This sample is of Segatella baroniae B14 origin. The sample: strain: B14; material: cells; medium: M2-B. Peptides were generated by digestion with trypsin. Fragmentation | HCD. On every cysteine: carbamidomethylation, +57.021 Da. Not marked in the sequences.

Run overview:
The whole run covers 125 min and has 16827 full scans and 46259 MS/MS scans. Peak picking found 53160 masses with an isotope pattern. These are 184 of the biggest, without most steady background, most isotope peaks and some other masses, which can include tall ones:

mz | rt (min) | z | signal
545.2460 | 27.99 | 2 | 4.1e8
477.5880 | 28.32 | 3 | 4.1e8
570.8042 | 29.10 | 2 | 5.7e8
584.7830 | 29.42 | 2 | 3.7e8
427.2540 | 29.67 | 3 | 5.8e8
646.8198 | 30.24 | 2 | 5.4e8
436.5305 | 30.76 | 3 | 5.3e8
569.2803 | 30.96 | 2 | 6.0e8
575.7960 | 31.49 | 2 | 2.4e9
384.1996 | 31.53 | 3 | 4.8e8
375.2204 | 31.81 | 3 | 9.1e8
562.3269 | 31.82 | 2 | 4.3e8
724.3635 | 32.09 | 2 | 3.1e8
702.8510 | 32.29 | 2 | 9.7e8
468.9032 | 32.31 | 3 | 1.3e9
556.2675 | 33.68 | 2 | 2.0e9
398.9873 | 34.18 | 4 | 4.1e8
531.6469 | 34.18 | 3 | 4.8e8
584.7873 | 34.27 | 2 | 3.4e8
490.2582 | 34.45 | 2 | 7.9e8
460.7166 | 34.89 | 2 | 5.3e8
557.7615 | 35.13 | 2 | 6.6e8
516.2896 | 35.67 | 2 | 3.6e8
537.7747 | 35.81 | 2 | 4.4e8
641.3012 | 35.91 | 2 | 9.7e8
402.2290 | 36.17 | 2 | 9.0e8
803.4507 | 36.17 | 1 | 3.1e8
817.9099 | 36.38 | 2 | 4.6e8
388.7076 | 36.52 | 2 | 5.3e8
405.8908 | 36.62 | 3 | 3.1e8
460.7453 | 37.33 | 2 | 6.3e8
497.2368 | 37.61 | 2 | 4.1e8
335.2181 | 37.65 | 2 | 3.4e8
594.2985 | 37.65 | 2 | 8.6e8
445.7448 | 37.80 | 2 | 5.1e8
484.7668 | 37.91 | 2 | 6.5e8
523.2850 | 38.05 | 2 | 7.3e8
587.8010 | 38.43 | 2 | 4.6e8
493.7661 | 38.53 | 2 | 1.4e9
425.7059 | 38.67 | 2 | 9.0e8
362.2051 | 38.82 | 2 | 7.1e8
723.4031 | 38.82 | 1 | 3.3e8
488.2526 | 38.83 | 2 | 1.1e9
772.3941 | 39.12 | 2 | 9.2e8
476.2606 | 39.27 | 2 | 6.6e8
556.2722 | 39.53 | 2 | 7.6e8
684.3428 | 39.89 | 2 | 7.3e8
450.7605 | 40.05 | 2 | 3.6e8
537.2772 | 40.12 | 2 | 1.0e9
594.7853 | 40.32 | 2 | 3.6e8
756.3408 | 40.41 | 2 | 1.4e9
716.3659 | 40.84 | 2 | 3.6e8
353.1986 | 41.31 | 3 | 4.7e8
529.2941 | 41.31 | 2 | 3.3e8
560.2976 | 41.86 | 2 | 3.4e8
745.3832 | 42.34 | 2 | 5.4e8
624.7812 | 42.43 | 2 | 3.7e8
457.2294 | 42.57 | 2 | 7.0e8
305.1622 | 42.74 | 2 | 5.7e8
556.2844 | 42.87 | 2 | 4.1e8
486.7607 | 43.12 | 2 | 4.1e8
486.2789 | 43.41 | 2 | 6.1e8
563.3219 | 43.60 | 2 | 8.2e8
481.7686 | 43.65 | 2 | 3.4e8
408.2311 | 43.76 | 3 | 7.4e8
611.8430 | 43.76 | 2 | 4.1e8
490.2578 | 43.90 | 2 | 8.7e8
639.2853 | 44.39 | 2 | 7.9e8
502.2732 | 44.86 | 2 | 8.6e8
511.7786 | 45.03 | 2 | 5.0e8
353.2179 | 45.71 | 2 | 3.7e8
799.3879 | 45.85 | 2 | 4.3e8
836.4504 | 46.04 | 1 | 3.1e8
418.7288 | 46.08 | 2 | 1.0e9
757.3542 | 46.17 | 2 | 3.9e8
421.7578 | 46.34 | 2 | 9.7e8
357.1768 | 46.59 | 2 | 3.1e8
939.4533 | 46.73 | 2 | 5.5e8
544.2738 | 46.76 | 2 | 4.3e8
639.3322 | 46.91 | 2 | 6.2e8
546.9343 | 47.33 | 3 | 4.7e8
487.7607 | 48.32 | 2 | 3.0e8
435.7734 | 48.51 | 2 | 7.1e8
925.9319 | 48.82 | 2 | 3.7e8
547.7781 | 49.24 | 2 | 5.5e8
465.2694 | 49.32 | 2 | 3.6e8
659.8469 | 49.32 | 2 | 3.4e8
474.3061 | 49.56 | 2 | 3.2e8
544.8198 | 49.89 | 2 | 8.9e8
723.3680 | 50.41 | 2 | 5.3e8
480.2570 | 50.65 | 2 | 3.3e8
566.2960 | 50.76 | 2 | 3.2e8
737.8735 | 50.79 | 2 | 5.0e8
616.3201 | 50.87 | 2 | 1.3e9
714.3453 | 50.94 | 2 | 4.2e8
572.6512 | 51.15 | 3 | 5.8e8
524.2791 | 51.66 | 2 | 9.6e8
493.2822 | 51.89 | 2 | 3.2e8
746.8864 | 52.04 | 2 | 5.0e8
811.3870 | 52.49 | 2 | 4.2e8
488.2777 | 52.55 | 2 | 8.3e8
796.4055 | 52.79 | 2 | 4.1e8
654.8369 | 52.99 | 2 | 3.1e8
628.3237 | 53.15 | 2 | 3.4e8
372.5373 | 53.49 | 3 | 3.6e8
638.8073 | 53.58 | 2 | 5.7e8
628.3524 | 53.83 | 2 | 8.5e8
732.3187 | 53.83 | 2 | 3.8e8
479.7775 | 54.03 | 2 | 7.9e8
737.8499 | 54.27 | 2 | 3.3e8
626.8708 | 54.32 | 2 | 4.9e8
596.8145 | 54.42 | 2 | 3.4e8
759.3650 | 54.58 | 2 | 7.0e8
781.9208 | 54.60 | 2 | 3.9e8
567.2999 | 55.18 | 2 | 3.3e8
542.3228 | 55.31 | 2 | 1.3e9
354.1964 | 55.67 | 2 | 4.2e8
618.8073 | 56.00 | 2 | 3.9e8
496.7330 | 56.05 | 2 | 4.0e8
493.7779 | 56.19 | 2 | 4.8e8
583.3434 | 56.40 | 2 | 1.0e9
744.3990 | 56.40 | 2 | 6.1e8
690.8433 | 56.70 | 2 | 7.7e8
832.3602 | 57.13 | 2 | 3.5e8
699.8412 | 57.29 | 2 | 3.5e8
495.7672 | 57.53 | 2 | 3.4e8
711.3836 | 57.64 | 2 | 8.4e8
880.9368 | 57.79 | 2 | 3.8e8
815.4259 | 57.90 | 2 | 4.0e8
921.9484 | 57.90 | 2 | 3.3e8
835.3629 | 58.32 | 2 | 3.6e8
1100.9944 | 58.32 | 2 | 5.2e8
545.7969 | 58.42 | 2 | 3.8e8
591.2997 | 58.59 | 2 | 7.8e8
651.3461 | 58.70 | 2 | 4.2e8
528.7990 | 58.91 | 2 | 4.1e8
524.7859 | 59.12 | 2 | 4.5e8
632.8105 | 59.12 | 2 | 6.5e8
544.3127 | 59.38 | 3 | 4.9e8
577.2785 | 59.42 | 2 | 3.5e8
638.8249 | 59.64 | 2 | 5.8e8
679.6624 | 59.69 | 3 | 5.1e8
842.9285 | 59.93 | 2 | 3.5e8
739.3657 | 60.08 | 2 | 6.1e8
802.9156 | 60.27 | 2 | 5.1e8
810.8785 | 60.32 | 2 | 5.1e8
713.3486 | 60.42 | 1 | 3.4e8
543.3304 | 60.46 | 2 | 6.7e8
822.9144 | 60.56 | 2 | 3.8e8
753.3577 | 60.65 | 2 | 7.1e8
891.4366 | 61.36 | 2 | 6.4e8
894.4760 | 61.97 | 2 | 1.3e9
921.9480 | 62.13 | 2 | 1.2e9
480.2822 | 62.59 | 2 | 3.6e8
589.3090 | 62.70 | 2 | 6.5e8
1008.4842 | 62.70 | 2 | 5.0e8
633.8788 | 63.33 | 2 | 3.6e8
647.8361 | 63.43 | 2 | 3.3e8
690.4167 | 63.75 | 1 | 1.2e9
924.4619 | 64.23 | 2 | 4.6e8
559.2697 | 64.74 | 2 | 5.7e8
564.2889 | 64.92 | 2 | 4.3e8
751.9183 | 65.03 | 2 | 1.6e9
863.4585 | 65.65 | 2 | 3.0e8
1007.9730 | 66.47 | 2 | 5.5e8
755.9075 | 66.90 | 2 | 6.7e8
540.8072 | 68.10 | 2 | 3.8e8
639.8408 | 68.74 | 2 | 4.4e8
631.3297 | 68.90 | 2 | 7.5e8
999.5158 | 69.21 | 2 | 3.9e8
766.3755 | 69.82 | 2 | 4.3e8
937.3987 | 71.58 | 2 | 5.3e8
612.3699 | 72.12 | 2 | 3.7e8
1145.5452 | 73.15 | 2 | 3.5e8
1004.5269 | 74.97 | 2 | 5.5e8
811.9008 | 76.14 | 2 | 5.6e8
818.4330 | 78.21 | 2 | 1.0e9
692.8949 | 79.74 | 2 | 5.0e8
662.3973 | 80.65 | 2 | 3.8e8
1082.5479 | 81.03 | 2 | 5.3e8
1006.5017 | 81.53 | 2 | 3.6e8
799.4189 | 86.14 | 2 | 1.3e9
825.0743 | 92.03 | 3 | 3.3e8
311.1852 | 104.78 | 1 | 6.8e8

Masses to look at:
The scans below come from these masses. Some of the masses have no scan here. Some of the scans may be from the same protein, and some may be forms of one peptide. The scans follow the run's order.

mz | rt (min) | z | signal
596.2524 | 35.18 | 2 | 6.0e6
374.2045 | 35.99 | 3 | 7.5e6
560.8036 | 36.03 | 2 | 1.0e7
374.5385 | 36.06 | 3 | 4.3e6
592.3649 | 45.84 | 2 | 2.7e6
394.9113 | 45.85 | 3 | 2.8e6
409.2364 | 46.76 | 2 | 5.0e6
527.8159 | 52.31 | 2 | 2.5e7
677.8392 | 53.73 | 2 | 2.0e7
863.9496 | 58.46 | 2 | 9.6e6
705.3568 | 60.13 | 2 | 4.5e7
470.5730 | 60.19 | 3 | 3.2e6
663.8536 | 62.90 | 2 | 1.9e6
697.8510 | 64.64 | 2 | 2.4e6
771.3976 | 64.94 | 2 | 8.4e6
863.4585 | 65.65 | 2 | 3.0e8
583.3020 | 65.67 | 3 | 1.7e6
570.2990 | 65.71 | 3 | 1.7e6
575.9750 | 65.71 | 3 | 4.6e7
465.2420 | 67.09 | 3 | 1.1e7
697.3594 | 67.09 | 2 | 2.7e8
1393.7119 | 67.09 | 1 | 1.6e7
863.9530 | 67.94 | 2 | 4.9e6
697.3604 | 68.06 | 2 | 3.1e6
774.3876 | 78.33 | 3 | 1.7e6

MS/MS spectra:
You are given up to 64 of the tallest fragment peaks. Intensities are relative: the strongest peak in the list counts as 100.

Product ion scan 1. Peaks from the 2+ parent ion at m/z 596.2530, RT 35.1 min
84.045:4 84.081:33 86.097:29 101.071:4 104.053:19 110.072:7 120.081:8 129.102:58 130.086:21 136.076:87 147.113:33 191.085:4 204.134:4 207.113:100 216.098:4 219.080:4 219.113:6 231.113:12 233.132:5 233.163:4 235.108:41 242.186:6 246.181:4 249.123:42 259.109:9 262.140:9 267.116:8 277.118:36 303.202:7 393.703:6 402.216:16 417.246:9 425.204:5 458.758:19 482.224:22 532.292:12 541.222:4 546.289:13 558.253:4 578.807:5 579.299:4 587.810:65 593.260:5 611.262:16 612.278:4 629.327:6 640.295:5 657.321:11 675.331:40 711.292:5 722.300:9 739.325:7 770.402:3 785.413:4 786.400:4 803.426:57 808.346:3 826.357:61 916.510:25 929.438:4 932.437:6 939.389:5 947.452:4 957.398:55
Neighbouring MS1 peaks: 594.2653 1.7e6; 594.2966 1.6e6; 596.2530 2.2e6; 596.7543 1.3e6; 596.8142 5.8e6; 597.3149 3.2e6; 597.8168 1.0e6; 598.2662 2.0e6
Marked peaks: E-H2O immonium 84.045, K-NH3 immonium 84.081, Q immonium 101.071, M immonium 104.053, y1-H2O+ 129.102, y1-NH3+ 130.086, Y immonium 136.076, y1+ 147.113, internal MS-CO 191.085, a2+ 207.113, internal SQ 216.098, internal MS 219.080, b2+ 235.108, y2+ 262.140, y3+ 425.204, y4+ 482.224, y5-H2O+ 593.260, y5+ 611.262, y6-NH3+ 722.300, y6+ 739.325, y7-H2O+ 808.346, y7+ 826.357, y8-H2O+ 939.389, y8+ 957.398
Shortlist:
#1 AYMSQEGYDK (0.99)
Protein: Transcription elongation factor GreA (greA, D8DXB7, Segatella baroniae)
Likely co-fragmented peptide: EFIKEENGVK [z=2] - y2+ 246.181, b2+ 277.118, y3+ 303.202, y4+ 417.246, y5+ 546.289, y6+ 675.331, y7+ 803.426, y8+ 916.510, b8+ 947.452

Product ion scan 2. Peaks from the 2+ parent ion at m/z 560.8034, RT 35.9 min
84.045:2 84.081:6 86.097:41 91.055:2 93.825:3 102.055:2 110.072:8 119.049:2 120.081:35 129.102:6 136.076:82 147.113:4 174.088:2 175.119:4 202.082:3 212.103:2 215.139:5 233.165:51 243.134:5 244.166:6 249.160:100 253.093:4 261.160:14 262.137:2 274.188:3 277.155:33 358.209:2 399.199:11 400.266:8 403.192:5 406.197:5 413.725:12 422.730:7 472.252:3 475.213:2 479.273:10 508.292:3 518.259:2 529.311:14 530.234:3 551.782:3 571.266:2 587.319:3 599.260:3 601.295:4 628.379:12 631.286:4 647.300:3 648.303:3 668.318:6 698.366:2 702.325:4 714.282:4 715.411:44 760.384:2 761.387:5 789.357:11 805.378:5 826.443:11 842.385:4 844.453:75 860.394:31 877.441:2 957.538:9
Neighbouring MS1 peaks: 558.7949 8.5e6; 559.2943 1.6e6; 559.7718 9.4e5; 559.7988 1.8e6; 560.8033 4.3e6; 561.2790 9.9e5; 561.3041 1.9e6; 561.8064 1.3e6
Marked peaks: E-H2O immonium 84.045, K-NH3 immonium 84.081, L/I immonium 86.097, E immonium 102.055, y1-H2O+ 129.102, Y immonium 136.076, y1+ 147.113, internal LE-CO 215.139, internal LE 243.134, y2+ 244.166, a2+ 249.160, b2+ 277.155, y6++ 358.209, y3+ 400.266, b3+ 406.197, y7-H2O++ 413.725, y7++ 422.730, internal SVER 472.252, y8++ 479.273, y4+ 529.311, y5+ 628.379, y6+ 715.411, y7-H2O+ 826.443, y7+ 844.453, b7+ 877.441, y8+ 957.538
Shortlist:
#1 YLESVERPK (0.99)
Protein: Transcription elongation factor GreA (greA, D8DXB7, Segatella baroniae)
Likely co-fragmented peptide: FIASATMHDK [z=2] - b2+ 261.160, y3+ 399.199, y5+ 631.286, y6+ 702.325, y7+ 789.357, y8+ 860.394

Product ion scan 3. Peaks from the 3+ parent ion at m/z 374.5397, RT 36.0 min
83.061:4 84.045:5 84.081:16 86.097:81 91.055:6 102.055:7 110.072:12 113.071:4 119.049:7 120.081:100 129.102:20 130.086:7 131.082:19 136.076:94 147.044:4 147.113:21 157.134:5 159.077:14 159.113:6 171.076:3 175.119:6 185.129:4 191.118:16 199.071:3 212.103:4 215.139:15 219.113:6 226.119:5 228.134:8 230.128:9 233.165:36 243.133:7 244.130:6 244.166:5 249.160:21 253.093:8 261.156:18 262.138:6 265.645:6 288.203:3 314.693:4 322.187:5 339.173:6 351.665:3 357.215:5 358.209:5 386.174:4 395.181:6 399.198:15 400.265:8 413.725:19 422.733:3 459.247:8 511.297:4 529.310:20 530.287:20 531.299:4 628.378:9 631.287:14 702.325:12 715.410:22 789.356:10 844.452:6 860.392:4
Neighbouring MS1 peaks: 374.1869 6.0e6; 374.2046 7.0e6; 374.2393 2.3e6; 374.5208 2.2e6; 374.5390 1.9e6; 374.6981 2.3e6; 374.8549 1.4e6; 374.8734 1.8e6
Marked peaks: E-H2O immonium 84.045, K-NH3 immonium 84.081, L/I immonium 86.097, E immonium 102.055, y1-H2O+ 129.102, y1-NH3+ 130.086, Y immonium 136.076, y1+ 147.113, y2+ 244.166, a2+ 249.160, y5++ 314.693, y6++ 358.209, y3+ 400.265, y7-H2O++ 413.725, y7++ 422.733, y4-H2O+ 511.297, y4+ 529.310, y5+ 628.378, y6+ 715.410, y7+ 844.452
Shortlist:
#1 YLESVERPK selected as M+1 (0.99)
Protein: Transcription elongation factor GreA (greA, D8DXB7, Segatella baroniae)

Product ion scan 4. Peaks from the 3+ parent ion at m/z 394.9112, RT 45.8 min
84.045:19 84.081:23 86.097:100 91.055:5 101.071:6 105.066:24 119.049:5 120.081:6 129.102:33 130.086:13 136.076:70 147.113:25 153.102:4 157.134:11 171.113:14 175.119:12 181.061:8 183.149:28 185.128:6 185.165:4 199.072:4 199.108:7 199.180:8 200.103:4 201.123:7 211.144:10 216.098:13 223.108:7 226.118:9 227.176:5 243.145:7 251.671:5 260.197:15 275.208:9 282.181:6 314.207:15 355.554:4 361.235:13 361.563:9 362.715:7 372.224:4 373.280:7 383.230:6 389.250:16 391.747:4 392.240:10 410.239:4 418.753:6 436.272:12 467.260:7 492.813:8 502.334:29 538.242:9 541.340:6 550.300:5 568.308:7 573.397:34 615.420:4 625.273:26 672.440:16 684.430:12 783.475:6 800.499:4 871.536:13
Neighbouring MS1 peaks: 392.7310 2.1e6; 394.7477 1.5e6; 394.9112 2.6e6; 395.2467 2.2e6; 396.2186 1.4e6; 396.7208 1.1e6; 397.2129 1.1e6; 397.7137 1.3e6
Marked peaks: Q-NH3 immonium 84.045, K-NH3 immonium 84.081, L/I immonium 86.097, Q immonium 101.071, y1-H2O+ 129.102, y1-NH3+ 130.086, y1+ 147.113, a2+ 171.113, b2+ 199.108, y4++ 251.671, y2+ 275.208, internal PIA 282.181, y3-NH3+ 372.224, b4+ 383.230, y3+ 389.250, y7-NH3++ 392.240, internal PIAQ 410.239, y8++ 436.272, internal PIAQG 467.260, y9++ 492.813, y4+ 502.334, y10++ 541.340, b6-H2O+ 550.300, b6+ 568.308, y5+ 615.420, y6+ 672.440, y7-NH3+ 783.475, y7+ 800.499, y8+ 871.536
Shortlist:
#1 TPIAQGLLNKK (0.99)
Protein: Transcription elongation factor GreA (greA, D8DXB7, Segatella baroniae)

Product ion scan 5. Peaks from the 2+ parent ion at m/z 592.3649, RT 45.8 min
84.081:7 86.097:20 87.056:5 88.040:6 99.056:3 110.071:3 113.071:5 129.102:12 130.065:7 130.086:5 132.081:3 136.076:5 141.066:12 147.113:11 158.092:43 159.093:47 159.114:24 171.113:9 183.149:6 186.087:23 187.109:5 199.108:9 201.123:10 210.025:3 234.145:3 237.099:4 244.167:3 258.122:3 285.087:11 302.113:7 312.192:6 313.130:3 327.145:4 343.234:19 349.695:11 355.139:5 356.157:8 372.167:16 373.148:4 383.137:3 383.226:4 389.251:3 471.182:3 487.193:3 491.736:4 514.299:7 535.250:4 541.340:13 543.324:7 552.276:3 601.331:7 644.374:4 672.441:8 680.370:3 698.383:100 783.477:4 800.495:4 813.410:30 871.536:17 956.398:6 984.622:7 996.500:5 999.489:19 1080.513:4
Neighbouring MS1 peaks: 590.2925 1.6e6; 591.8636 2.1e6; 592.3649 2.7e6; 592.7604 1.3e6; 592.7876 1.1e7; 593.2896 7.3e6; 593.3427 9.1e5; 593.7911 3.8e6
Marked peaks: K-NH3 immonium 84.081, L/I immonium 86.097, N immonium 87.056, y1-H2O+ 129.102, y1-NH3+ 130.086, y1+ 147.113, a2+ 171.113, b2+ 199.108, b3+ 312.192, b4+ 383.226, y3+ 389.251, y10++ 541.340, y6+ 672.441, y7-NH3+ 783.477, y7+ 800.495, y8+ 871.536, y9+ 984.622
Shortlist:
#1 TPIAQGLLNKK selected as M+1 (0.99)
Protein: Transcription elongation factor GreA (greA, D8DXB7, Segatella baroniae)

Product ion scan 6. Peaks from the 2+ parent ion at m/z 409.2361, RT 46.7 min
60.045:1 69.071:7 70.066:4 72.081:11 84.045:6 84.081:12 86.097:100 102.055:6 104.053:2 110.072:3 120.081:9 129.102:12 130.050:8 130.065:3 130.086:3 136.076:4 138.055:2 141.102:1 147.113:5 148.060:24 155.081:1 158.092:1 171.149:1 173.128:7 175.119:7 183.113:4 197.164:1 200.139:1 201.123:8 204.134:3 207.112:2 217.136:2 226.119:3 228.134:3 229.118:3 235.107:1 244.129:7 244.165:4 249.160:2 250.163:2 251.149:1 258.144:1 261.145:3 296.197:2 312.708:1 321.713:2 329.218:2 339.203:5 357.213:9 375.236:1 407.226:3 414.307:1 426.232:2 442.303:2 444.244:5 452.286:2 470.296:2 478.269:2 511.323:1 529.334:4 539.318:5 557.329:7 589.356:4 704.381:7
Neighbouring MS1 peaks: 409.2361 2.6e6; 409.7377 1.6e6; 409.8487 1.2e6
Marked peaks: S immonium 60.045, E-H2O immonium 84.045, K-NH3 immonium 84.081, L/I immonium 86.097, E immonium 102.055, y1-H2O+ 130.050, y1+ 148.060, a2+ 201.123, b2+ 229.118, internal DK 244.129, y2+ 261.145, a3+ 329.218, b3-H2O+ 339.203, b3+ 357.213, a4+ 442.303, internal DKIS 444.244, b4-H2O+ 452.286, b4+ 470.296, a5+ 529.334, b5-H2O+ 539.318, b5+ 557.329, y5+ 589.356, y6+ 704.381
Shortlist:
#1 IDKISIE (0.99)
Protein: Transcription elongation factor GreA (greA, D8DXB7, Segatella baroniae)

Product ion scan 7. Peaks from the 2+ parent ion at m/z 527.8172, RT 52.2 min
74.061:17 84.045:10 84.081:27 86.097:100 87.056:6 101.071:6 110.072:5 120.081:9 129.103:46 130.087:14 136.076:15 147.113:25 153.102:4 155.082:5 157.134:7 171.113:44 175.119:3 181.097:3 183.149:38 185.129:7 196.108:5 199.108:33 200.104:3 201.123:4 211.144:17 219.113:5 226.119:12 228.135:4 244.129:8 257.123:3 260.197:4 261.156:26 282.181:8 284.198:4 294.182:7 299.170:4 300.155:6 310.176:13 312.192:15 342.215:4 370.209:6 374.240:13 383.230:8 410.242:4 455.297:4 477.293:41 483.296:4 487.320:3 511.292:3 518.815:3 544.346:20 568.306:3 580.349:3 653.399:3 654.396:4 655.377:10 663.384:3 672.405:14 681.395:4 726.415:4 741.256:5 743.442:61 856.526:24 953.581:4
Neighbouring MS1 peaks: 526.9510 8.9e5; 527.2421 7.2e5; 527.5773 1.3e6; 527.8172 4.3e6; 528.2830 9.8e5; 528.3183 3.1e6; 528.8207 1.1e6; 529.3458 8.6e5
Compared with scan 4, the neutral mass is about 128.09 Da lighter. Recurring here: that scan's b2+, b4+, b6+ and y1+. Moved by the same mass: scan 4's y3+ to 261.156 (y2+ here), y4+ to 374.240 (y3+ here), y5+ to 487.320 (y4+ here), y6+ to 544.346 (y5+ here), y7+ to 672.405 (y6+ here).
Marked peaks: a1+ 74.061, Q-NH3 immonium 84.045, K-NH3 immonium 84.081, L/I immonium 86.097, N immonium 87.056, Q immonium 101.071, y1-H2O+ 129.103, y1-NH3+ 130.087, y1+ 147.113, internal IA-CO 157.134, a2+ 171.113, b2-H2O+ 181.097, internal PI-CO 183.149, internal IA 185.129, b2+ 199.108, internal AQ 200.104, internal PI 211.144, internal LN 228.135, y2-NH3+ 244.129, internal AQG 257.123, y2+ 261.156, internal PIA 282.181, a3+ 284.198, b3-H2O+ 294.182, internal QGL 299.170, b3+ 312.192, internal IAQG 370.209, y3+ 374.240, b4+ 383.230, internal PIAQ 410.242, y9++ 477.293, a5+ 483.296, y4+ 487.320, b5+ 511.292, prec-H2O++ 518.815, y5+ 544.346, b6+ 568.306, internal PIAQGL 580.349, a7+ 653.399, y6-NH3+ 655.377, b7-H2O+ 663.384, y6+ 672.405, b7+ 681.395, y7-NH3+ 726.415, y7+ 743.442, y8+ 856.526, y9+ 953.581
Shortlist:
#1 TPIAQGLLNK (0.99)
Protein: Transcription elongation factor GreA (greA, D8DXB7, Segatella baroniae)

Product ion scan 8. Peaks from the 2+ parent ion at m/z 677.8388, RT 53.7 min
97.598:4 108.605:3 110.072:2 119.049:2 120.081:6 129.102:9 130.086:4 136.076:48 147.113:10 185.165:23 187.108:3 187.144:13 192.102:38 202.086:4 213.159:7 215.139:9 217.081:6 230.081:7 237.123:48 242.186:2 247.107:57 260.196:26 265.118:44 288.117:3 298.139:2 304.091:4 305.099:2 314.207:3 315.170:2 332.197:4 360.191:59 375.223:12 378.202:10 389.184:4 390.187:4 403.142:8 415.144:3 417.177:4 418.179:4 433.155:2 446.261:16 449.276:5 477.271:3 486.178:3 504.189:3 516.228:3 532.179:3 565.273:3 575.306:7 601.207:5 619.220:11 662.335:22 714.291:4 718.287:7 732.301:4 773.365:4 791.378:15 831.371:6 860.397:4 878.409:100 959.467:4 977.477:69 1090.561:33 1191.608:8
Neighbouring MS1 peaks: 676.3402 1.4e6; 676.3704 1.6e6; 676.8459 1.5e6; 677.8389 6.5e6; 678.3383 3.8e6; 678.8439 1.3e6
Marked peaks: y1-H2O+ 129.102, y1-NH3+ 130.086, Y immonium 136.076, y1+ 147.113, internal IV-CO 185.165, internal VS 187.108, internal TI-CO 187.144, internal IV 213.159, internal TI 215.139, internal SE 217.081, a2+ 237.123, y2-H2O+ 242.186, b2-H2O+ 247.107, y2+ 260.196, b2+ 265.118, internal SEA 288.117, internal TIV 314.207, b3-H2O+ 360.191, y3+ 375.223, b3+ 378.202, internal SEAD 403.142, internal SESE 433.155, y4+ 446.261, a4+ 449.276, b4+ 477.271, y5+ 575.306, y6+ 662.335, y7-H2O+ 773.365, y7+ 791.378, y8-H2O+ 860.397, y8+ 878.409, y9-H2O+ 959.467, y9+ 977.477, y10+ 1090.561, y11+ 1191.608
Shortlist:
#1 YTIVSESEADLK (0.99)
Protein: Transcription elongation factor GreA (greA, D8DXB7, Segatella baroniae)

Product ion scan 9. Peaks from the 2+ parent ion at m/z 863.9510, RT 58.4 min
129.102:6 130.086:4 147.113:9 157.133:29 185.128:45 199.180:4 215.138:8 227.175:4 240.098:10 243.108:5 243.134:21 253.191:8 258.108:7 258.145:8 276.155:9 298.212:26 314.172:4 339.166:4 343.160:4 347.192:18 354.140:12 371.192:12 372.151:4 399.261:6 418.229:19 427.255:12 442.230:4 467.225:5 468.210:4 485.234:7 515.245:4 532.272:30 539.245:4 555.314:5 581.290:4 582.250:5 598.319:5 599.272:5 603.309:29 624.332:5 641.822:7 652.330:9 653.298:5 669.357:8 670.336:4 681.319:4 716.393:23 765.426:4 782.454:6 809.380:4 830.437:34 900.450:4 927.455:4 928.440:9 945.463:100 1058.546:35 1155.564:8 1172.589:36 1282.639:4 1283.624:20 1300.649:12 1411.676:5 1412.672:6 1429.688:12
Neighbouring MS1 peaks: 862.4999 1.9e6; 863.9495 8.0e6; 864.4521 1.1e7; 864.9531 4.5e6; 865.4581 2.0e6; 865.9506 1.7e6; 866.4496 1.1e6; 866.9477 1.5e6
Marked peaks: y1-H2O+ 129.102, y1-NH3+ 130.086, y1+ 147.113, a2+ 157.133, b2+ 185.128, internal LL-CO 199.180, internal LE-CO 215.138, internal LL 227.175, internal EQ-H2O 240.098, internal QN 243.108, internal LE 243.134, internal EQ 258.108, y2-H2O+ 258.145, y2+ 276.155, b3+ 298.212, internal NLN(+0.98) 343.160, y3+ 347.192, internal EQN-H2O 354.140, internal LEQ 371.192, internal EQN 372.151, a4+ 399.261, y4+ 418.229, b4+ 427.255, internal LEQN 485.234, y5-NH3+ 515.245, y5+ 532.272, b5+ 555.314, y6+ 603.309, y12-H2O++ 641.822, b6-NH3+ 652.330, b6+ 669.357, y7+ 716.393, y8+ 830.437, y9-H2O+ 927.455, y9-NH3+ 928.440, y9+ 945.463, y10+ 1058.546, y11-NH3+ 1155.564, y11+ 1172.589, y12-H2O+ 1282.639, y12-NH3+ 1283.624, y12+ 1300.649, y13-H2O+ 1411.676, y13-NH3+ 1412.672, y13+ 1429.688
Shortlist:
#1 ALLEQNLN(+0.98)NLANAAEK (0.95)
Protein: Putative tetratricopeptide repeat domain protein (PBR_1916, D8DZ11, Segatella baroniae)

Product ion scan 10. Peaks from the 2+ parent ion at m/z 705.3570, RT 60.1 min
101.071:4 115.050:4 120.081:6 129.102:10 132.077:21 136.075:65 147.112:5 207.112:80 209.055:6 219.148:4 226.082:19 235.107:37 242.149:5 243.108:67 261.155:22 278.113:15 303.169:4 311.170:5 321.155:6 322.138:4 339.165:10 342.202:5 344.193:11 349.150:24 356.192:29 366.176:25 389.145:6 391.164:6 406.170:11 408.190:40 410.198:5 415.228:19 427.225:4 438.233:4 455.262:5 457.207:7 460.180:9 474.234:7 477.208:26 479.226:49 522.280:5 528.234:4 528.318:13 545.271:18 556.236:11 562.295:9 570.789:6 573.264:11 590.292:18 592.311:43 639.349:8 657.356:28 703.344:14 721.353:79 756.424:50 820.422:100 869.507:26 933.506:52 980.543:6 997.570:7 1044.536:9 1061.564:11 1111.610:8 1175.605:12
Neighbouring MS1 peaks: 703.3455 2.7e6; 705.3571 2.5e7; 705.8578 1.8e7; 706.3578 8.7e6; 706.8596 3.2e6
Marked peaks: Q immonium 101.071, y1-H2O+ 129.102, Y immonium 136.075, y1+ 147.112, a2+ 207.112, b2+ 235.107, internal QL 242.149, internal NQ 243.108, y2+ 261.155, internal YN 278.113, a3+ 321.155, internal LVE 342.202, y3-CH4SO+ 344.193, b3+ 349.150, internal NQL 356.192, y3-NH3+ 391.164, internal YNQ 406.170, y3+ 408.190, y4-CH4SO+ 415.228, internal NQLV 455.262, b4-NH3+ 460.180, b4+ 477.208, y4+ 479.226, y9-H2O++ 522.280, a5+ 562.295, b5-NH3+ 573.264, b5+ 590.292, y5+ 592.311, y6-CH4SO+ 657.356, y6-H2O+ 703.344, y6+ 721.353, y7-CH4SO+ 756.424, y7+ 820.422, y8-CH4SO+ 869.507, y8+ 933.506, y9-CH4SO+ 997.570, y9-NH3+ 1044.536, y9+ 1061.564, y10-CH4SO+ 1111.610, y10+ 1175.605
Shortlist:
#1 AYNQLVELAM(+15.99)NK (0.99)
Protein: Putative tetratricopeptide repeat domain protein (PBR_1916, D8DZ11, Segatella baroniae)

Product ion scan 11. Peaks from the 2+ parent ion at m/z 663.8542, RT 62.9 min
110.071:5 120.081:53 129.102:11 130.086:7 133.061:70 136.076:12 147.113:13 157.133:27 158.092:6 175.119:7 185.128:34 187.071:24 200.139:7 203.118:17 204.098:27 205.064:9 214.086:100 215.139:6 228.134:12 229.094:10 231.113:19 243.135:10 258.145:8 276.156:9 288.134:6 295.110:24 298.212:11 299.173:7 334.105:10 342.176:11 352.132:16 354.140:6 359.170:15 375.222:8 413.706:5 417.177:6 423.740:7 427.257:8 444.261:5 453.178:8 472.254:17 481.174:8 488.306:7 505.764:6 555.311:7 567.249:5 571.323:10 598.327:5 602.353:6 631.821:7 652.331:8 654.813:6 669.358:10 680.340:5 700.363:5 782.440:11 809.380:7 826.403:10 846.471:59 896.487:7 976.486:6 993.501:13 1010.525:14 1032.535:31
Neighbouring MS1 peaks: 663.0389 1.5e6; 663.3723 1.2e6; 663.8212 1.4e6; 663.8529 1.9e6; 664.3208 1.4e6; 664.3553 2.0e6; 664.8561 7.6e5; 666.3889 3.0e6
Compared with scan 9, the neutral mass is about 400.19 Da lighter. The peaks in common include scan 9's b2+, b3+, b4+, b5+ and b6+.
Marked peaks: y1+ 133.061, a2+ 157.133, b2+ 185.128, y2-NH3+ 187.071, y2+ 204.098, b3+ 298.212, y3-H2O+ 299.173, internal NLN 342.176, b4+ 427.257, b5+ 555.311, b6-NH3+ 652.331, b6+ 669.358, b7+ 782.440, b8+ 896.487, b9-NH3+ 993.501, b9+ 1010.525
Shortlist:
#1 ALLEQNLNNLAN (0.99)
Protein: Putative tetratricopeptide repeat domain protein (PBR_1916, D8DZ11, Segatella baroniae)

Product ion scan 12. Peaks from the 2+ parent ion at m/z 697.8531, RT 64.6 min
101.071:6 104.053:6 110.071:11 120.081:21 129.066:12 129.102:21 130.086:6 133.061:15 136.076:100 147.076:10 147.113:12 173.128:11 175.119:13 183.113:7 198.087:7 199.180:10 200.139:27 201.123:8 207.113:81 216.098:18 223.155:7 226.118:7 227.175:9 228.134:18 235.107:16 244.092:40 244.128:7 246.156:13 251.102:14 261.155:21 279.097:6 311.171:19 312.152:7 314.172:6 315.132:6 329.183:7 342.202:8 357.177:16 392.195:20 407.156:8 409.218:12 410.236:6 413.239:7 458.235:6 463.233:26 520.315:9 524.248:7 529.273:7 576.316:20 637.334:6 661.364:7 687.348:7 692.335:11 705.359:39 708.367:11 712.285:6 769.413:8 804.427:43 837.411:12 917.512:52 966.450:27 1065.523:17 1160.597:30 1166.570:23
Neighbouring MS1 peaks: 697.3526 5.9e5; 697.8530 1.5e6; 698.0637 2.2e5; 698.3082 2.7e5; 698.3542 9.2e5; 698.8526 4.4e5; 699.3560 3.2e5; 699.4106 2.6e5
Compared with scan 10, the neutral mass is about 15.01 Da lighter. Recurring here: scan 10's b2+, y1+ and y2+. Shifted by that mass: that scan's y10+ to 1160.597.
Marked peaks: Q immonium 101.071, M immonium 104.053, y1-H2O+ 129.102, y1-NH3+ 130.086, Y immonium 136.076, y1+ 147.113, a2+ 207.113, internal N(+0.98)Q-CO 216.098, b2+ 235.107, internal N(+0.98)Q 244.092, y2-NH3+ 244.128, internal YN(+0.98)-CO 251.102, y2+ 261.155, internal YN(+0.98) 279.097, internal ELA 314.172, internal LVE 342.202, internal N(+0.98)QL 357.177, y3+ 392.195, internal YN(+0.98)Q 407.156, internal VELA 413.239, y4+ 463.233, y5+ 576.316, y6-H2O+ 687.348, y6+ 705.359, y7+ 804.427, y8+ 917.512, y10+ 1160.597
Shortlist:
#1 AYN(+0.98)QLVELAMNK (0.90)
#2 AYNQ(+0.98)LVELAMNK (0.05)
Protein: Putative tetratricopeptide repeat domain protein (PBR_1916, D8DZ11, Segatella baroniae)

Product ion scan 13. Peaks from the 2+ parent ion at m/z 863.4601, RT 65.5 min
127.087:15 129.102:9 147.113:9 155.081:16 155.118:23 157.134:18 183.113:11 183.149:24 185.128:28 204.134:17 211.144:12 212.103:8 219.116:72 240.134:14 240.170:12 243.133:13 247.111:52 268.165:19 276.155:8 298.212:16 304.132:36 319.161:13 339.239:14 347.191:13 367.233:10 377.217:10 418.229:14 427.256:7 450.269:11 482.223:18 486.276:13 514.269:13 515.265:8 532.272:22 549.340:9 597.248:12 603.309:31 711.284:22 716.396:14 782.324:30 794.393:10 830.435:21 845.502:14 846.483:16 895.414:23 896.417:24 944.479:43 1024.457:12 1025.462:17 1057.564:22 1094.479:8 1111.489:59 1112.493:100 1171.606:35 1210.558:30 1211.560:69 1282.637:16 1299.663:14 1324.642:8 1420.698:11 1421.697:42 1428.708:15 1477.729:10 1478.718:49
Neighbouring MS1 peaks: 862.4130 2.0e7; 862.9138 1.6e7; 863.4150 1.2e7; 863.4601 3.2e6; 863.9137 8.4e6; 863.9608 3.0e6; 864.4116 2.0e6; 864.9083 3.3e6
Compared with scan 9, this peptide measures about 0.98 Da lighter. Recurring here: that scan's y1+, y2+, y3+, y4+, y5+, y6+, y7+ and y8+. Moved by the same mass: scan 9's y9+ to 944.479, y10+ to 1057.564, y11+ to 1171.606, y12+ to 1299.663, y13+ to 1428.708.
Marked peaks: y1-H2O+ 129.102, y1+ 147.113, a2+ 157.134, b2+ 185.128, y2+ 276.155, b3+ 298.212, y3+ 347.191, y4+ 418.229, b4+ 427.256, y5+ 532.272, y6+ 603.309, y7+ 716.396, y8+ 830.435, y9+ 944.479, y10+ 1057.564, y11+ 1171.606, y12-NH3+ 1282.637, y12+ 1299.663, y13+ 1428.708
Shortlist:
#1 ALLEQNLNNLANAAEK (0.99)
Protein: Putative tetratricopeptide repeat domain protein (PBR_1916, D8DZ11, Segatella baroniae)
Likely co-fragmented peptide: M(+15.99)VGPIVSELANDYDGK [z=2] - y2+ 204.134, b2+ 247.111, b3+ 304.132, y3+ 319.161, y4+ 482.223, b5+ 514.269, y5+ 597.248, y8+ 895.414, y9+ 1024.457, y10+ 1111.489, y11+ 1210.558, y13+ 1420.698

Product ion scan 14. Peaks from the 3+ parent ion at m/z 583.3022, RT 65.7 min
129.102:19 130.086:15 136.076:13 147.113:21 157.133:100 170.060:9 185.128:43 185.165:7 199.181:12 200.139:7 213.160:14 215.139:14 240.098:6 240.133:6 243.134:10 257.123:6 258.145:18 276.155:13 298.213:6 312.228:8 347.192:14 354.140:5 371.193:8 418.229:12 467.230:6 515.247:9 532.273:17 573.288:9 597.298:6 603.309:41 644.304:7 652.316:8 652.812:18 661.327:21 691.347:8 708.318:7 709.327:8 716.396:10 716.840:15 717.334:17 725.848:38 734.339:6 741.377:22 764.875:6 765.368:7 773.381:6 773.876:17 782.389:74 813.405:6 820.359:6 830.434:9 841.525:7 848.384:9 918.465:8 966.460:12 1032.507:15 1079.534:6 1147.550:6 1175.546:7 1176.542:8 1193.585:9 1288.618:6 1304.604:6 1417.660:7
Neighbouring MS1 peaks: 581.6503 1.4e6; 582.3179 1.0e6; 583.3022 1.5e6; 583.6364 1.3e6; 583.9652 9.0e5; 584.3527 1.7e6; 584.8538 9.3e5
Marked peaks: no assignments
Shortlist: none found

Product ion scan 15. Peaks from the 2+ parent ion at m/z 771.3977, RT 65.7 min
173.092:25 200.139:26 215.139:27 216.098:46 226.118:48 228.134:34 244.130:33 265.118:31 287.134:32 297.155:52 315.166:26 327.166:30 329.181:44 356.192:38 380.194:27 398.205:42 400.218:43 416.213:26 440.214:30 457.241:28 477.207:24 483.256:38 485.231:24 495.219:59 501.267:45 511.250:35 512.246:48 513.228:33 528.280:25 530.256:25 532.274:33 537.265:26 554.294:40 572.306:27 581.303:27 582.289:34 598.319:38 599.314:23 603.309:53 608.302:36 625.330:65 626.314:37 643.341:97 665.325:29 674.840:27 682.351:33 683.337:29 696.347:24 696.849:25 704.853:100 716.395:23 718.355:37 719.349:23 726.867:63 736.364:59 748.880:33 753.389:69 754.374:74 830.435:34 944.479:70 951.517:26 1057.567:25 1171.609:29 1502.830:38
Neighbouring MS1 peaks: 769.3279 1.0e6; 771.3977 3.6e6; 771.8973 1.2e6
Relative to scan 13, the neutral mass is about 184.12 Da lighter. Shared peaks include that scan's y5+, y6+, y7+, y8+, y9+, y10+ and y11+.
Marked peaks: a2+ 215.139, y3-H2O+ 329.181, y4-H2O+ 400.218, a4+ 457.241, b4+ 485.231, y5+ 532.274, b5-NH3+ 581.303, b5+ 598.319, y6+ 603.309, y7+ 716.395, y8+ 830.435, y9+ 944.479, y10+ 1057.567, y11+ 1171.609
Shortlist:
#1 LEQNLNNLANAAEK (0.99)
Protein: Putative tetratricopeptide repeat domain protein (PBR_1916, D8DZ11, Segatella baroniae)

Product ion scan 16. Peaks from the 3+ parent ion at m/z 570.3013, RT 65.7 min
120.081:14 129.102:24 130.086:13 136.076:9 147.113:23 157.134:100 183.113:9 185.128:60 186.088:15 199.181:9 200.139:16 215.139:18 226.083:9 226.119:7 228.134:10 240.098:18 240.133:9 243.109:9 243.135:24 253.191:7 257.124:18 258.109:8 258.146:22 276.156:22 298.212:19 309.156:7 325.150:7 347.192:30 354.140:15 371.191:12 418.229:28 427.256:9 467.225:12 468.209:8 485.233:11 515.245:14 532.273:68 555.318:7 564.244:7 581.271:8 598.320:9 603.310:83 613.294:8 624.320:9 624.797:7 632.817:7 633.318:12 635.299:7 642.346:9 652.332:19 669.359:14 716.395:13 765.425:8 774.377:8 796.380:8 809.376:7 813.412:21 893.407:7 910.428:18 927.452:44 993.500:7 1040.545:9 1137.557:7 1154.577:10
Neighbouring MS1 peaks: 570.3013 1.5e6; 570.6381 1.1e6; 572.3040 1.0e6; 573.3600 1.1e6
Relative to scan 13, this peptide measures about 17.02 Da lighter. Recurring here: scan 13's b4+, y1+, y2+, y3+, y4+, y5+, y6+ and y7+. Moved by the same mass: that scan's y8+ to 813.412, y9+ to 927.452, y10+ to 1040.545, y11+ to 1154.577.
Marked peaks: y1-H2O+ 129.102, y1-NH3+ 130.086, y1+ 147.113, a2+ 157.134, b2+ 185.128, internal AN 186.088, internal NL-CO 200.139, internal LE-CO 215.139, internal NL 228.134, internal EQ-H2O 240.098, internal QN 243.109, internal LE 243.135, internal ANA 257.124, internal EQ 258.109, y2-H2O+ 258.146, y2+ 276.156, b3+ 298.212, internal LNN(-17.03) 325.150, y3+ 347.192, internal LEQ 371.191, y4+ 418.229, b4+ 427.256, internal LEQN 485.233, y5-NH3+ 515.245, y5+ 532.273, b5+ 555.318, y6+ 603.310, y12-H2O++ 632.817, b6-NH3+ 652.332, b6+ 669.359, y7+ 716.395, y8-NH3+ 796.380, y8+ 813.412, y9-NH3+ 910.428, y9+ 927.452, b9+ 993.500, y10+ 1040.545, y11-NH3+ 1137.557, y11+ 1154.577
Shortlist:
#1 ALLEQNLNN(-17.03)LANAAEK (0.70)
Protein: Putative tetratricopeptide repeat domain protein (PBR_1916, D8DZ11, Segatella baroniae), if the peptide is right

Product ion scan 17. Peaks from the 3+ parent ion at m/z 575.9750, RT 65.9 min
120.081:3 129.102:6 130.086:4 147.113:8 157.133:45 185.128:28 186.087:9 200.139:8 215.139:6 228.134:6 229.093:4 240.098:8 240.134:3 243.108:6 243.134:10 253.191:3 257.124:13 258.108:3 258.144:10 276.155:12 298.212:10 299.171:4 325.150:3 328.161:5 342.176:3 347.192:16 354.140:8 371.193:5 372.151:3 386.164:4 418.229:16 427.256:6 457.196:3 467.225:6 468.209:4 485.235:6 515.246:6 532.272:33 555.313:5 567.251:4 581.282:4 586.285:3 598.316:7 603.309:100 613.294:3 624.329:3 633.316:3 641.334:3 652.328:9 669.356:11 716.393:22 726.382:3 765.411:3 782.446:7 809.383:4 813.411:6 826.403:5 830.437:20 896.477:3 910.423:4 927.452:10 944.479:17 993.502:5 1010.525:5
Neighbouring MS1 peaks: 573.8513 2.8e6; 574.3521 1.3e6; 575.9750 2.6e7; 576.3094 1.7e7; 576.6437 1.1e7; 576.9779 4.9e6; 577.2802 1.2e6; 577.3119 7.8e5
The same neutral mass as scan 13, at another charge and at about the same time. Recurring here: scan 13's y2+, y3+, y4+, y5+, y6+, y7+, y8+ and y9+.
Marked peaks: y1-H2O+ 129.102, y1-NH3+ 130.086, y1+ 147.113, a2+ 157.133, b2+ 185.128, internal AN 186.087, internal NL-CO 200.139, internal LE-CO 215.139, internal NL 228.134, internal NN 229.093, internal EQ-H2O 240.098, internal QN 243.108, internal LE 243.134, internal ANA 257.124, internal EQ 258.108, y2-H2O+ 258.144, y2+ 276.155, b3+ 298.212, internal NLA 299.171, internal ANAA 328.161, internal NLN 342.176, y3+ 347.192, internal EQN-H2O 354.140, internal LEQ 371.193, internal EQN 372.151, internal NAAE 386.164, y4+ 418.229, b4+ 427.256, internal LEQN 485.235, y5-NH3+ 515.246, y5+ 532.272, b5+ 555.313, y6-NH3+ 586.285, y6+ 603.309, y12-H2O++ 641.334, b6-NH3+ 652.328, b6+ 669.356, y7+ 716.393, b7-NH3+ 765.411, b7+ 782.446, y8-NH3+ 813.411, y8+ 830.437, b8+ 896.477, y9-NH3+ 927.452, y9+ 944.479, b9-NH3+ 993.502, b9+ 1010.525
Shortlist:
#1 ALLEQNLNNLANAAEK (0.99)
Protein: Putative tetratricopeptide repeat domain protein (PBR_1916, D8DZ11, Segatella baroniae)

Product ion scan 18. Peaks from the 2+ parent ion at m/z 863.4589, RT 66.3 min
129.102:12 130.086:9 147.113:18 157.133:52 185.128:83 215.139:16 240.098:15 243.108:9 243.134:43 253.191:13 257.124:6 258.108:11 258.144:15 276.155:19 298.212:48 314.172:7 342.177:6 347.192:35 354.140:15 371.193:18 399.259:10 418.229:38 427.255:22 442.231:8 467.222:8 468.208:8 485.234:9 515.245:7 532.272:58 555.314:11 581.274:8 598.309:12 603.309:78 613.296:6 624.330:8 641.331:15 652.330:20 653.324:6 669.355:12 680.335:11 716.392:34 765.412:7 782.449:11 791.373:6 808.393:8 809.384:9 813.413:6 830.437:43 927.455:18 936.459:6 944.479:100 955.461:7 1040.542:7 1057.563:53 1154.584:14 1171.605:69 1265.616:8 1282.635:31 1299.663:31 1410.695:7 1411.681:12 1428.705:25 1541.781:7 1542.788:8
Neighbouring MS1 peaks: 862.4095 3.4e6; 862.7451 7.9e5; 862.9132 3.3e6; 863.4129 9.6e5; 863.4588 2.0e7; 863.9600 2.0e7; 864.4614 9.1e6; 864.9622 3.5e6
The same neutral mass as scan 17, in a different charge state and at about the same time. Shared peaks include that scan's y2+, y3+, y4+, y5+, y6+, y7+, y8+ and y9+.
Marked peaks: y1-H2O+ 129.102, y1-NH3+ 130.086, y1+ 147.113, a2+ 157.133, b2+ 185.128, internal LE-CO 215.139, internal EQ-H2O 240.098, internal QN 243.108, internal LE 243.134, internal ANA 257.124, internal EQ 258.108, y2-H2O+ 258.144, y2+ 276.155, b3+ 298.212, internal NLN 342.177, y3+ 347.192, internal LEQ 371.193, a4+ 399.259, y4+ 418.229, b4+ 427.255, internal LEQN 485.234, y5-NH3+ 515.245, y5+ 532.272, b5+ 555.314, y6+ 603.309, y12-H2O++ 641.331, b6-NH3+ 652.330, b6+ 669.355, y7+ 716.392, b7-NH3+ 765.412, y8-NH3+ 813.413, y8+ 830.437, y9-NH3+ 927.455, y9+ 944.479, y10-NH3+ 1040.542, y10+ 1057.563, y11-NH3+ 1154.584, y11+ 1171.605, y12-NH3+ 1282.635, y12+ 1299.663, y13-H2O+ 1410.695, y13-NH3+ 1411.681, y13+ 1428.705, y14+ 1541.781, y14+ iso1 1542.788
Shortlist:
#1 ALLEQNLNNLANAAEK (0.99)
Protein: Putative tetratricopeptide repeat domain protein (PBR_1916, D8DZ11, Segatella baroniae)

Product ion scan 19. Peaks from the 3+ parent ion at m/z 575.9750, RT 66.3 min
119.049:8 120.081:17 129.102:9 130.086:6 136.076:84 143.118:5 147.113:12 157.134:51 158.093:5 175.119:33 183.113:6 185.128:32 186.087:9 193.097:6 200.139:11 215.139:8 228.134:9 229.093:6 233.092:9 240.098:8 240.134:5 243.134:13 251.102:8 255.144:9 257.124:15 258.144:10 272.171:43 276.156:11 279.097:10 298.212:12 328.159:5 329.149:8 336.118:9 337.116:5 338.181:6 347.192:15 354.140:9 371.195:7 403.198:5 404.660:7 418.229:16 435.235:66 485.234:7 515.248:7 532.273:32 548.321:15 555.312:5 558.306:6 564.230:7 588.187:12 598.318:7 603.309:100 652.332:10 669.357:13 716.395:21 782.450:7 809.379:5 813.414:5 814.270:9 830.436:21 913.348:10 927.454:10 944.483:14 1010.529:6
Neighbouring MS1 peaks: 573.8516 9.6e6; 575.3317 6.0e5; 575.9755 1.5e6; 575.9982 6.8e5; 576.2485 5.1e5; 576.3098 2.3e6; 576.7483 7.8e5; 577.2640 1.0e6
The same precursor as scan 17 and at about the same time. Recurring here: that scan's y2+, y3+, y4+, y5+, y6+, y7+, y8+ and y9+.
Marked peaks: y1-H2O+ 129.102, y1-NH3+ 130.086, y1+ 147.113, a2+ 157.134, internal AN-CO 158.093, b2+ 185.128, internal AN 186.087, internal NL-CO 200.139, internal LE-CO 215.139, internal NL 228.134, internal NN 229.093, internal LE 243.134, internal ANA 257.124, y2-H2O+ 258.144, y2+ 276.156, b3+ 298.212, internal ANAA 328.159, y3+ 347.192, internal LEQ 371.195, y4+ 418.229, internal LEQN 485.234, y5-NH3+ 515.248, y5+ 532.273, b5+ 555.312, y6+ 603.309, b6-NH3+ 652.332, b6+ 669.357, y7+ 716.395, y8-NH3+ 813.414, y8+ 830.436, y9-NH3+ 927.454, y9+ 944.483, b9+ 1010.529
Shortlist:
#1 ALLEQNLNNLANAAEK (0.99)
Protein: Putative tetratricopeptide repeat domain protein (PBR_1916, D8DZ11, Segatella baroniae)

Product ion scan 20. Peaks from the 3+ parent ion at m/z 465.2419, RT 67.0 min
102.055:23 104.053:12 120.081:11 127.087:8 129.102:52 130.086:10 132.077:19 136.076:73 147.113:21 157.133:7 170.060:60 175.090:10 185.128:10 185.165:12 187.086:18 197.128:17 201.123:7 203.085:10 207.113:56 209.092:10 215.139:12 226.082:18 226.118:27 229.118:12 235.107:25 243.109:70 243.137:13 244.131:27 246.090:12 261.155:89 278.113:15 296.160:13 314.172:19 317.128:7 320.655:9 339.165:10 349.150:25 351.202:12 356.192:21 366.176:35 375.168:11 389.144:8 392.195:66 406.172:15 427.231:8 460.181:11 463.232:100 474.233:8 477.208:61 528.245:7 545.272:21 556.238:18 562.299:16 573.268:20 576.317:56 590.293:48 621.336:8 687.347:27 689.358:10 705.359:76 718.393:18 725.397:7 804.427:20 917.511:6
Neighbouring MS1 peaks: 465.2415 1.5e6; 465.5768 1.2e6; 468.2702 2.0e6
Relative to scan 12, this peptide measures about 0.99 Da lighter. Recurring here: scan 12's y1+, y2+, y3+, y4+, y5+, y6+, y7+ and y8+.
Marked peaks: E immonium 102.055, M immonium 104.053, y1-H2O+ 129.102, y1-NH3+ 130.086, Y immonium 136.076, y1+ 147.113, internal LA-CO 157.133, internal AM-CO 175.090, internal LA 185.128, internal VE-CO 201.123, internal AM 203.085, a2+ 207.113, internal VE 229.118, b2+ 235.107, internal NQ 243.109, y2-NH3+ 244.131, internal MN 246.090, y2+ 261.155, internal YN 278.113, internal ELA-H2O 296.160, internal ELA 314.172, internal AMN 317.128, b3+ 349.150, internal NQL 356.192, y3-NH3+ 375.168, y3+ 392.195, internal YNQ 406.172, b4-NH3+ 460.181, y4+ 463.232, b4+ 477.208, a5+ 562.299, b5-NH3+ 573.268, y5+ 576.317, b5+ 590.293, y6-H2O+ 687.347, b6+ 689.358, y6+ 705.359, y7+ 804.427, y8+ 917.511
Shortlist:
#1 AYNQLVELAMNK (0.99)
Protein: Putative tetratricopeptide repeat domain protein (PBR_1916, D8DZ11, Segatella baroniae)

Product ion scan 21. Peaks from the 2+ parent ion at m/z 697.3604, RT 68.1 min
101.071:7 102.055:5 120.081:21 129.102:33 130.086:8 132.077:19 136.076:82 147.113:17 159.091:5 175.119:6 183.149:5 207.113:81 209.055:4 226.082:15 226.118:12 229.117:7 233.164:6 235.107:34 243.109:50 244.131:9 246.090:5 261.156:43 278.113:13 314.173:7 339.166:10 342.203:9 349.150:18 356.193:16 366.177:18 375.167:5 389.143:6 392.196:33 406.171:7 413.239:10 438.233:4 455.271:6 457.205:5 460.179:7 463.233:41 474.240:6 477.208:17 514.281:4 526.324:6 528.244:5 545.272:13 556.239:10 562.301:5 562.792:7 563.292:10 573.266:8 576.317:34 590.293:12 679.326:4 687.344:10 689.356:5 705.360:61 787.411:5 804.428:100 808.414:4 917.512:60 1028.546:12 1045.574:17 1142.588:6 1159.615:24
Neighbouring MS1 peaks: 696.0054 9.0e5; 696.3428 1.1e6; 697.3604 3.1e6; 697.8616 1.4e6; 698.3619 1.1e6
The same neutral mass as scan 20, in a different charge state. Recurring here: that scan's y1+, y2+, y3+, y4+, y5+, y6+, y7+ and y8+.
Marked peaks: Q immonium 101.071, E immonium 102.055, y1-H2O+ 129.102, y1-NH3+ 130.086, Y immonium 136.076, y1+ 147.113, a2+ 207.113, internal VE 229.117, b2+ 235.107, internal NQ 243.109, y2-NH3+ 244.131, internal MN 246.090, y2+ 261.156, internal YN 278.113, internal ELA 314.173, internal LVE 342.203, b3+ 349.150, internal NQL 356.193, y3-NH3+ 375.167, y3+ 392.196, internal YNQ 406.171, internal VELA 413.239, b4-NH3+ 460.179, y4+ 463.233, b4+ 477.208, y9-H2O++ 514.281, a5+ 562.301, b5-NH3+ 573.266, y5+ 576.317, b5+ 590.293, y6-H2O+ 687.344, b6+ 689.356, y6+ 705.360, y7+ 804.428, y8+ 917.512, y9-NH3+ 1028.546, y9+ 1045.574, y10-NH3+ 1142.588, y10+ 1159.615
Shortlist:
#1 AYNQLVELAMNK (0.99)
Protein: Putative tetratricopeptide repeat domain protein (PBR_1916, D8DZ11, Segatella baroniae)

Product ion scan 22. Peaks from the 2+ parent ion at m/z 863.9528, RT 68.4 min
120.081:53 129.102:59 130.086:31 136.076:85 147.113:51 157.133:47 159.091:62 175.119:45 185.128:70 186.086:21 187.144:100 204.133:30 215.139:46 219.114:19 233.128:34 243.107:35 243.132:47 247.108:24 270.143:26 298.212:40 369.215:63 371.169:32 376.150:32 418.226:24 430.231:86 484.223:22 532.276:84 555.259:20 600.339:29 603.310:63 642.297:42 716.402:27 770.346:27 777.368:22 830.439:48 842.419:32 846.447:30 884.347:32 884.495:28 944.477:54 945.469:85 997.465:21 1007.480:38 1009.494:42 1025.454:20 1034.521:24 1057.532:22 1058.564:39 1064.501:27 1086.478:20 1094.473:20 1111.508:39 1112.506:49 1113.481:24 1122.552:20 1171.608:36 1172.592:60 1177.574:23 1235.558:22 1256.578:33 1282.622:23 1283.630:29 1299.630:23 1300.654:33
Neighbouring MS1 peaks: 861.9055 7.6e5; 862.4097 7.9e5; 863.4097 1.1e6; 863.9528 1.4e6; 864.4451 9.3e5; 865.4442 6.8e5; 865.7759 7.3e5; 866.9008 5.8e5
Same precursor as scan 9, but 10 min later. Shared peaks include scan 9's y5+, y6+, y7+, y8+, y9+, y10+, y11+ and y12+.
Marked peaks: y1-H2O+ 129.102, y1-NH3+ 130.086, y1+ 147.113, a2+ 157.133, b2+ 185.128, b3+ 298.212, y4+ 418.226, y5+ 532.276, y6+ 603.310, y7+ 716.402, y8+ 830.439, y9+ 945.469, y10+ 1058.564, y11+ 1172.592, y12-H2O+ 1282.622, y12-NH3+ 1283.630, y12+ 1300.654
Shortlist:
#1 ALLEQNLN(+0.98)NLANAAEK (0.90)
#2 ALLEQN(+0.98)LNNLANAAEK (0.05)
Protein: Putative tetratricopeptide repeat domain protein (PBR_1916, D8DZ11, Segatella baroniae)

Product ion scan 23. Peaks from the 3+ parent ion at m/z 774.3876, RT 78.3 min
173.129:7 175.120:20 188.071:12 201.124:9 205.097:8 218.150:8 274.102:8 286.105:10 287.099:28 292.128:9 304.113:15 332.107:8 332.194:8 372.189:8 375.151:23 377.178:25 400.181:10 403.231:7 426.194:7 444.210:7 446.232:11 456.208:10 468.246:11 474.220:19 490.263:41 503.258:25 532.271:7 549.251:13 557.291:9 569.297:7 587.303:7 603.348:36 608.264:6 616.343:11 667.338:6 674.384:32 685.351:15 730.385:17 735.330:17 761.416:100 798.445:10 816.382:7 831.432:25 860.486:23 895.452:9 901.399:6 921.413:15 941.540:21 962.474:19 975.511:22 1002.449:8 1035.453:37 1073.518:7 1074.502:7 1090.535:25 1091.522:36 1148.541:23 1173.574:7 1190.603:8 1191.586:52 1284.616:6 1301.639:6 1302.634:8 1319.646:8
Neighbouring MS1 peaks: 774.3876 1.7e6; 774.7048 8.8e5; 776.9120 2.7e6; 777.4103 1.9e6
Marked peaks: a2+ 173.129, b2+ 201.124, y2+ 218.150, internal SAD 274.102, y3+ 332.194, y4+ 446.232, y5+ 503.258, b6+ 557.291, y6+ 616.343, b7-H2O+ 667.338, b7+ 685.351, y7+ 730.385, b8+ 798.445, y8+ 831.432, y9+ 962.474, y10-H2O+ 1073.518, y10-NH3+ 1074.502, y10+ 1091.522
Shortlist:
#1 LSADAVQIMTTVEMTNLGNNAK (0.99)
Protein: Transcription elongation factor GreA (greA, D8DXB7, Segatella baroniae)
Likely co-fragmented peptide: TSDAVLDNWQTDDVSAILSDR [z=3] - y1+ 175.120, b3+ 304.113, b4+ 375.151, y3+ 377.178, b5+ 474.220, y4+ 490.263, b6+ 587.303, y5+ 603.348, y6+ 674.384, y7+ 761.416, y8+ 860.486, y9+ 975.511, b9+ 1002.449, y10+ 1090.535, y11+ 1191.586, y12+ 1319.646

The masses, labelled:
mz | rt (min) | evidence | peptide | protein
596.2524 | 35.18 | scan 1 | AYMSQEGYDK | greA
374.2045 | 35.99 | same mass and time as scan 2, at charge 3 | YLESVERPK | greA
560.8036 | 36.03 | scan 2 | YLESVERPK | greA
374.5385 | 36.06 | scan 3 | YLESVERPK selected as M+1 | greA
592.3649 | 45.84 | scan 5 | TPIAQGLLNKK selected as M+1 | greA
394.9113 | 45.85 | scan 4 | TPIAQGLLNKK | greA
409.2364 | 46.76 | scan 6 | IDKISIE | greA
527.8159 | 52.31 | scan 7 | TPIAQGLLNK | greA
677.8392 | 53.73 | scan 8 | YTIVSESEADLK | greA
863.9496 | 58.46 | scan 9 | ALLEQNLN(+0.98)NLANAAEK | Putative tetratricopeptide repeat domain protein (D8DZ11)
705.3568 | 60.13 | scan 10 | AYNQLVELAM(+15.99)NK | Putative tetratricopeptide repeat domain protein (D8DZ11)
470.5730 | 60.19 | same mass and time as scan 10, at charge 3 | AYNQLVELAM(+15.99)NK | Putative tetratricopeptide repeat domain protein (D8DZ11)
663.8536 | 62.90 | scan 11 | ALLEQNLNNLAN | Putative tetratricopeptide repeat domain protein (D8DZ11)
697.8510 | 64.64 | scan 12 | AYN(+0.98)QLVELAMNK (site uncertain) | Putative tetratricopeptide repeat domain protein (D8DZ11)
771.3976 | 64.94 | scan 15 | LEQNLNNLANAAEK | Putative tetratricopeptide repeat domain protein (D8DZ11)
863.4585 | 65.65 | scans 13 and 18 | ALLEQNLNNLANAAEK | Putative tetratricopeptide repeat domain protein (D8DZ11)
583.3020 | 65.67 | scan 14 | unassigned | -
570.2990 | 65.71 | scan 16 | ALLEQNLNN(-17.03)LANAAEK (uncertain) | Putative tetratricopeptide repeat domain protein (D8DZ11), if the peptide is right
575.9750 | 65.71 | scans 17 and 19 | ALLEQNLNNLANAAEK | Putative tetratricopeptide repeat domain protein (D8DZ11)
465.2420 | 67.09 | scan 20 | AYNQLVELAMNK | Putative tetratricopeptide repeat domain protein (D8DZ11)
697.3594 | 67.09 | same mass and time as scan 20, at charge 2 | AYNQLVELAMNK | Putative tetratricopeptide repeat domain protein (D8DZ11)
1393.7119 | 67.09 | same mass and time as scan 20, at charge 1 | AYNQLVELAMNK | Putative tetratricopeptide repeat domain protein (D8DZ11)
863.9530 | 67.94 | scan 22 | ALLEQNLN(+0.98)NLANAAEK (site uncertain) | Putative tetratricopeptide repeat domain protein (D8DZ11)
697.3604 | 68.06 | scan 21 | AYNQLVELAMNK | Putative tetratricopeptide repeat domain protein (D8DZ11)
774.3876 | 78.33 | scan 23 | LSADAVQIMTTVEMTNLGNNAK | greA

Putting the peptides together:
- Scans 1, 2, 3, 4, 5, 6, 7, 8 and 23: 7 peptides of Transcription elongation factor GreA (greA, D8DXB7, Segatella baroniae). These scans cover residues 2-11, 18-26, 78-99, 102-113, 121-131 and 149-155 of its 155 residues.
- Scans 9, 10, 11, 12, 13, 15, 17, 18, 19, 20, 21 and 22: 4 peptides of Putative tetratricopeptide repeat domain protein (PBR_1916, D8DZ11, Segatella baroniae). These scans cover residues 35-50 and 53-64 of its 403 residues. Scan 16 may belong here too.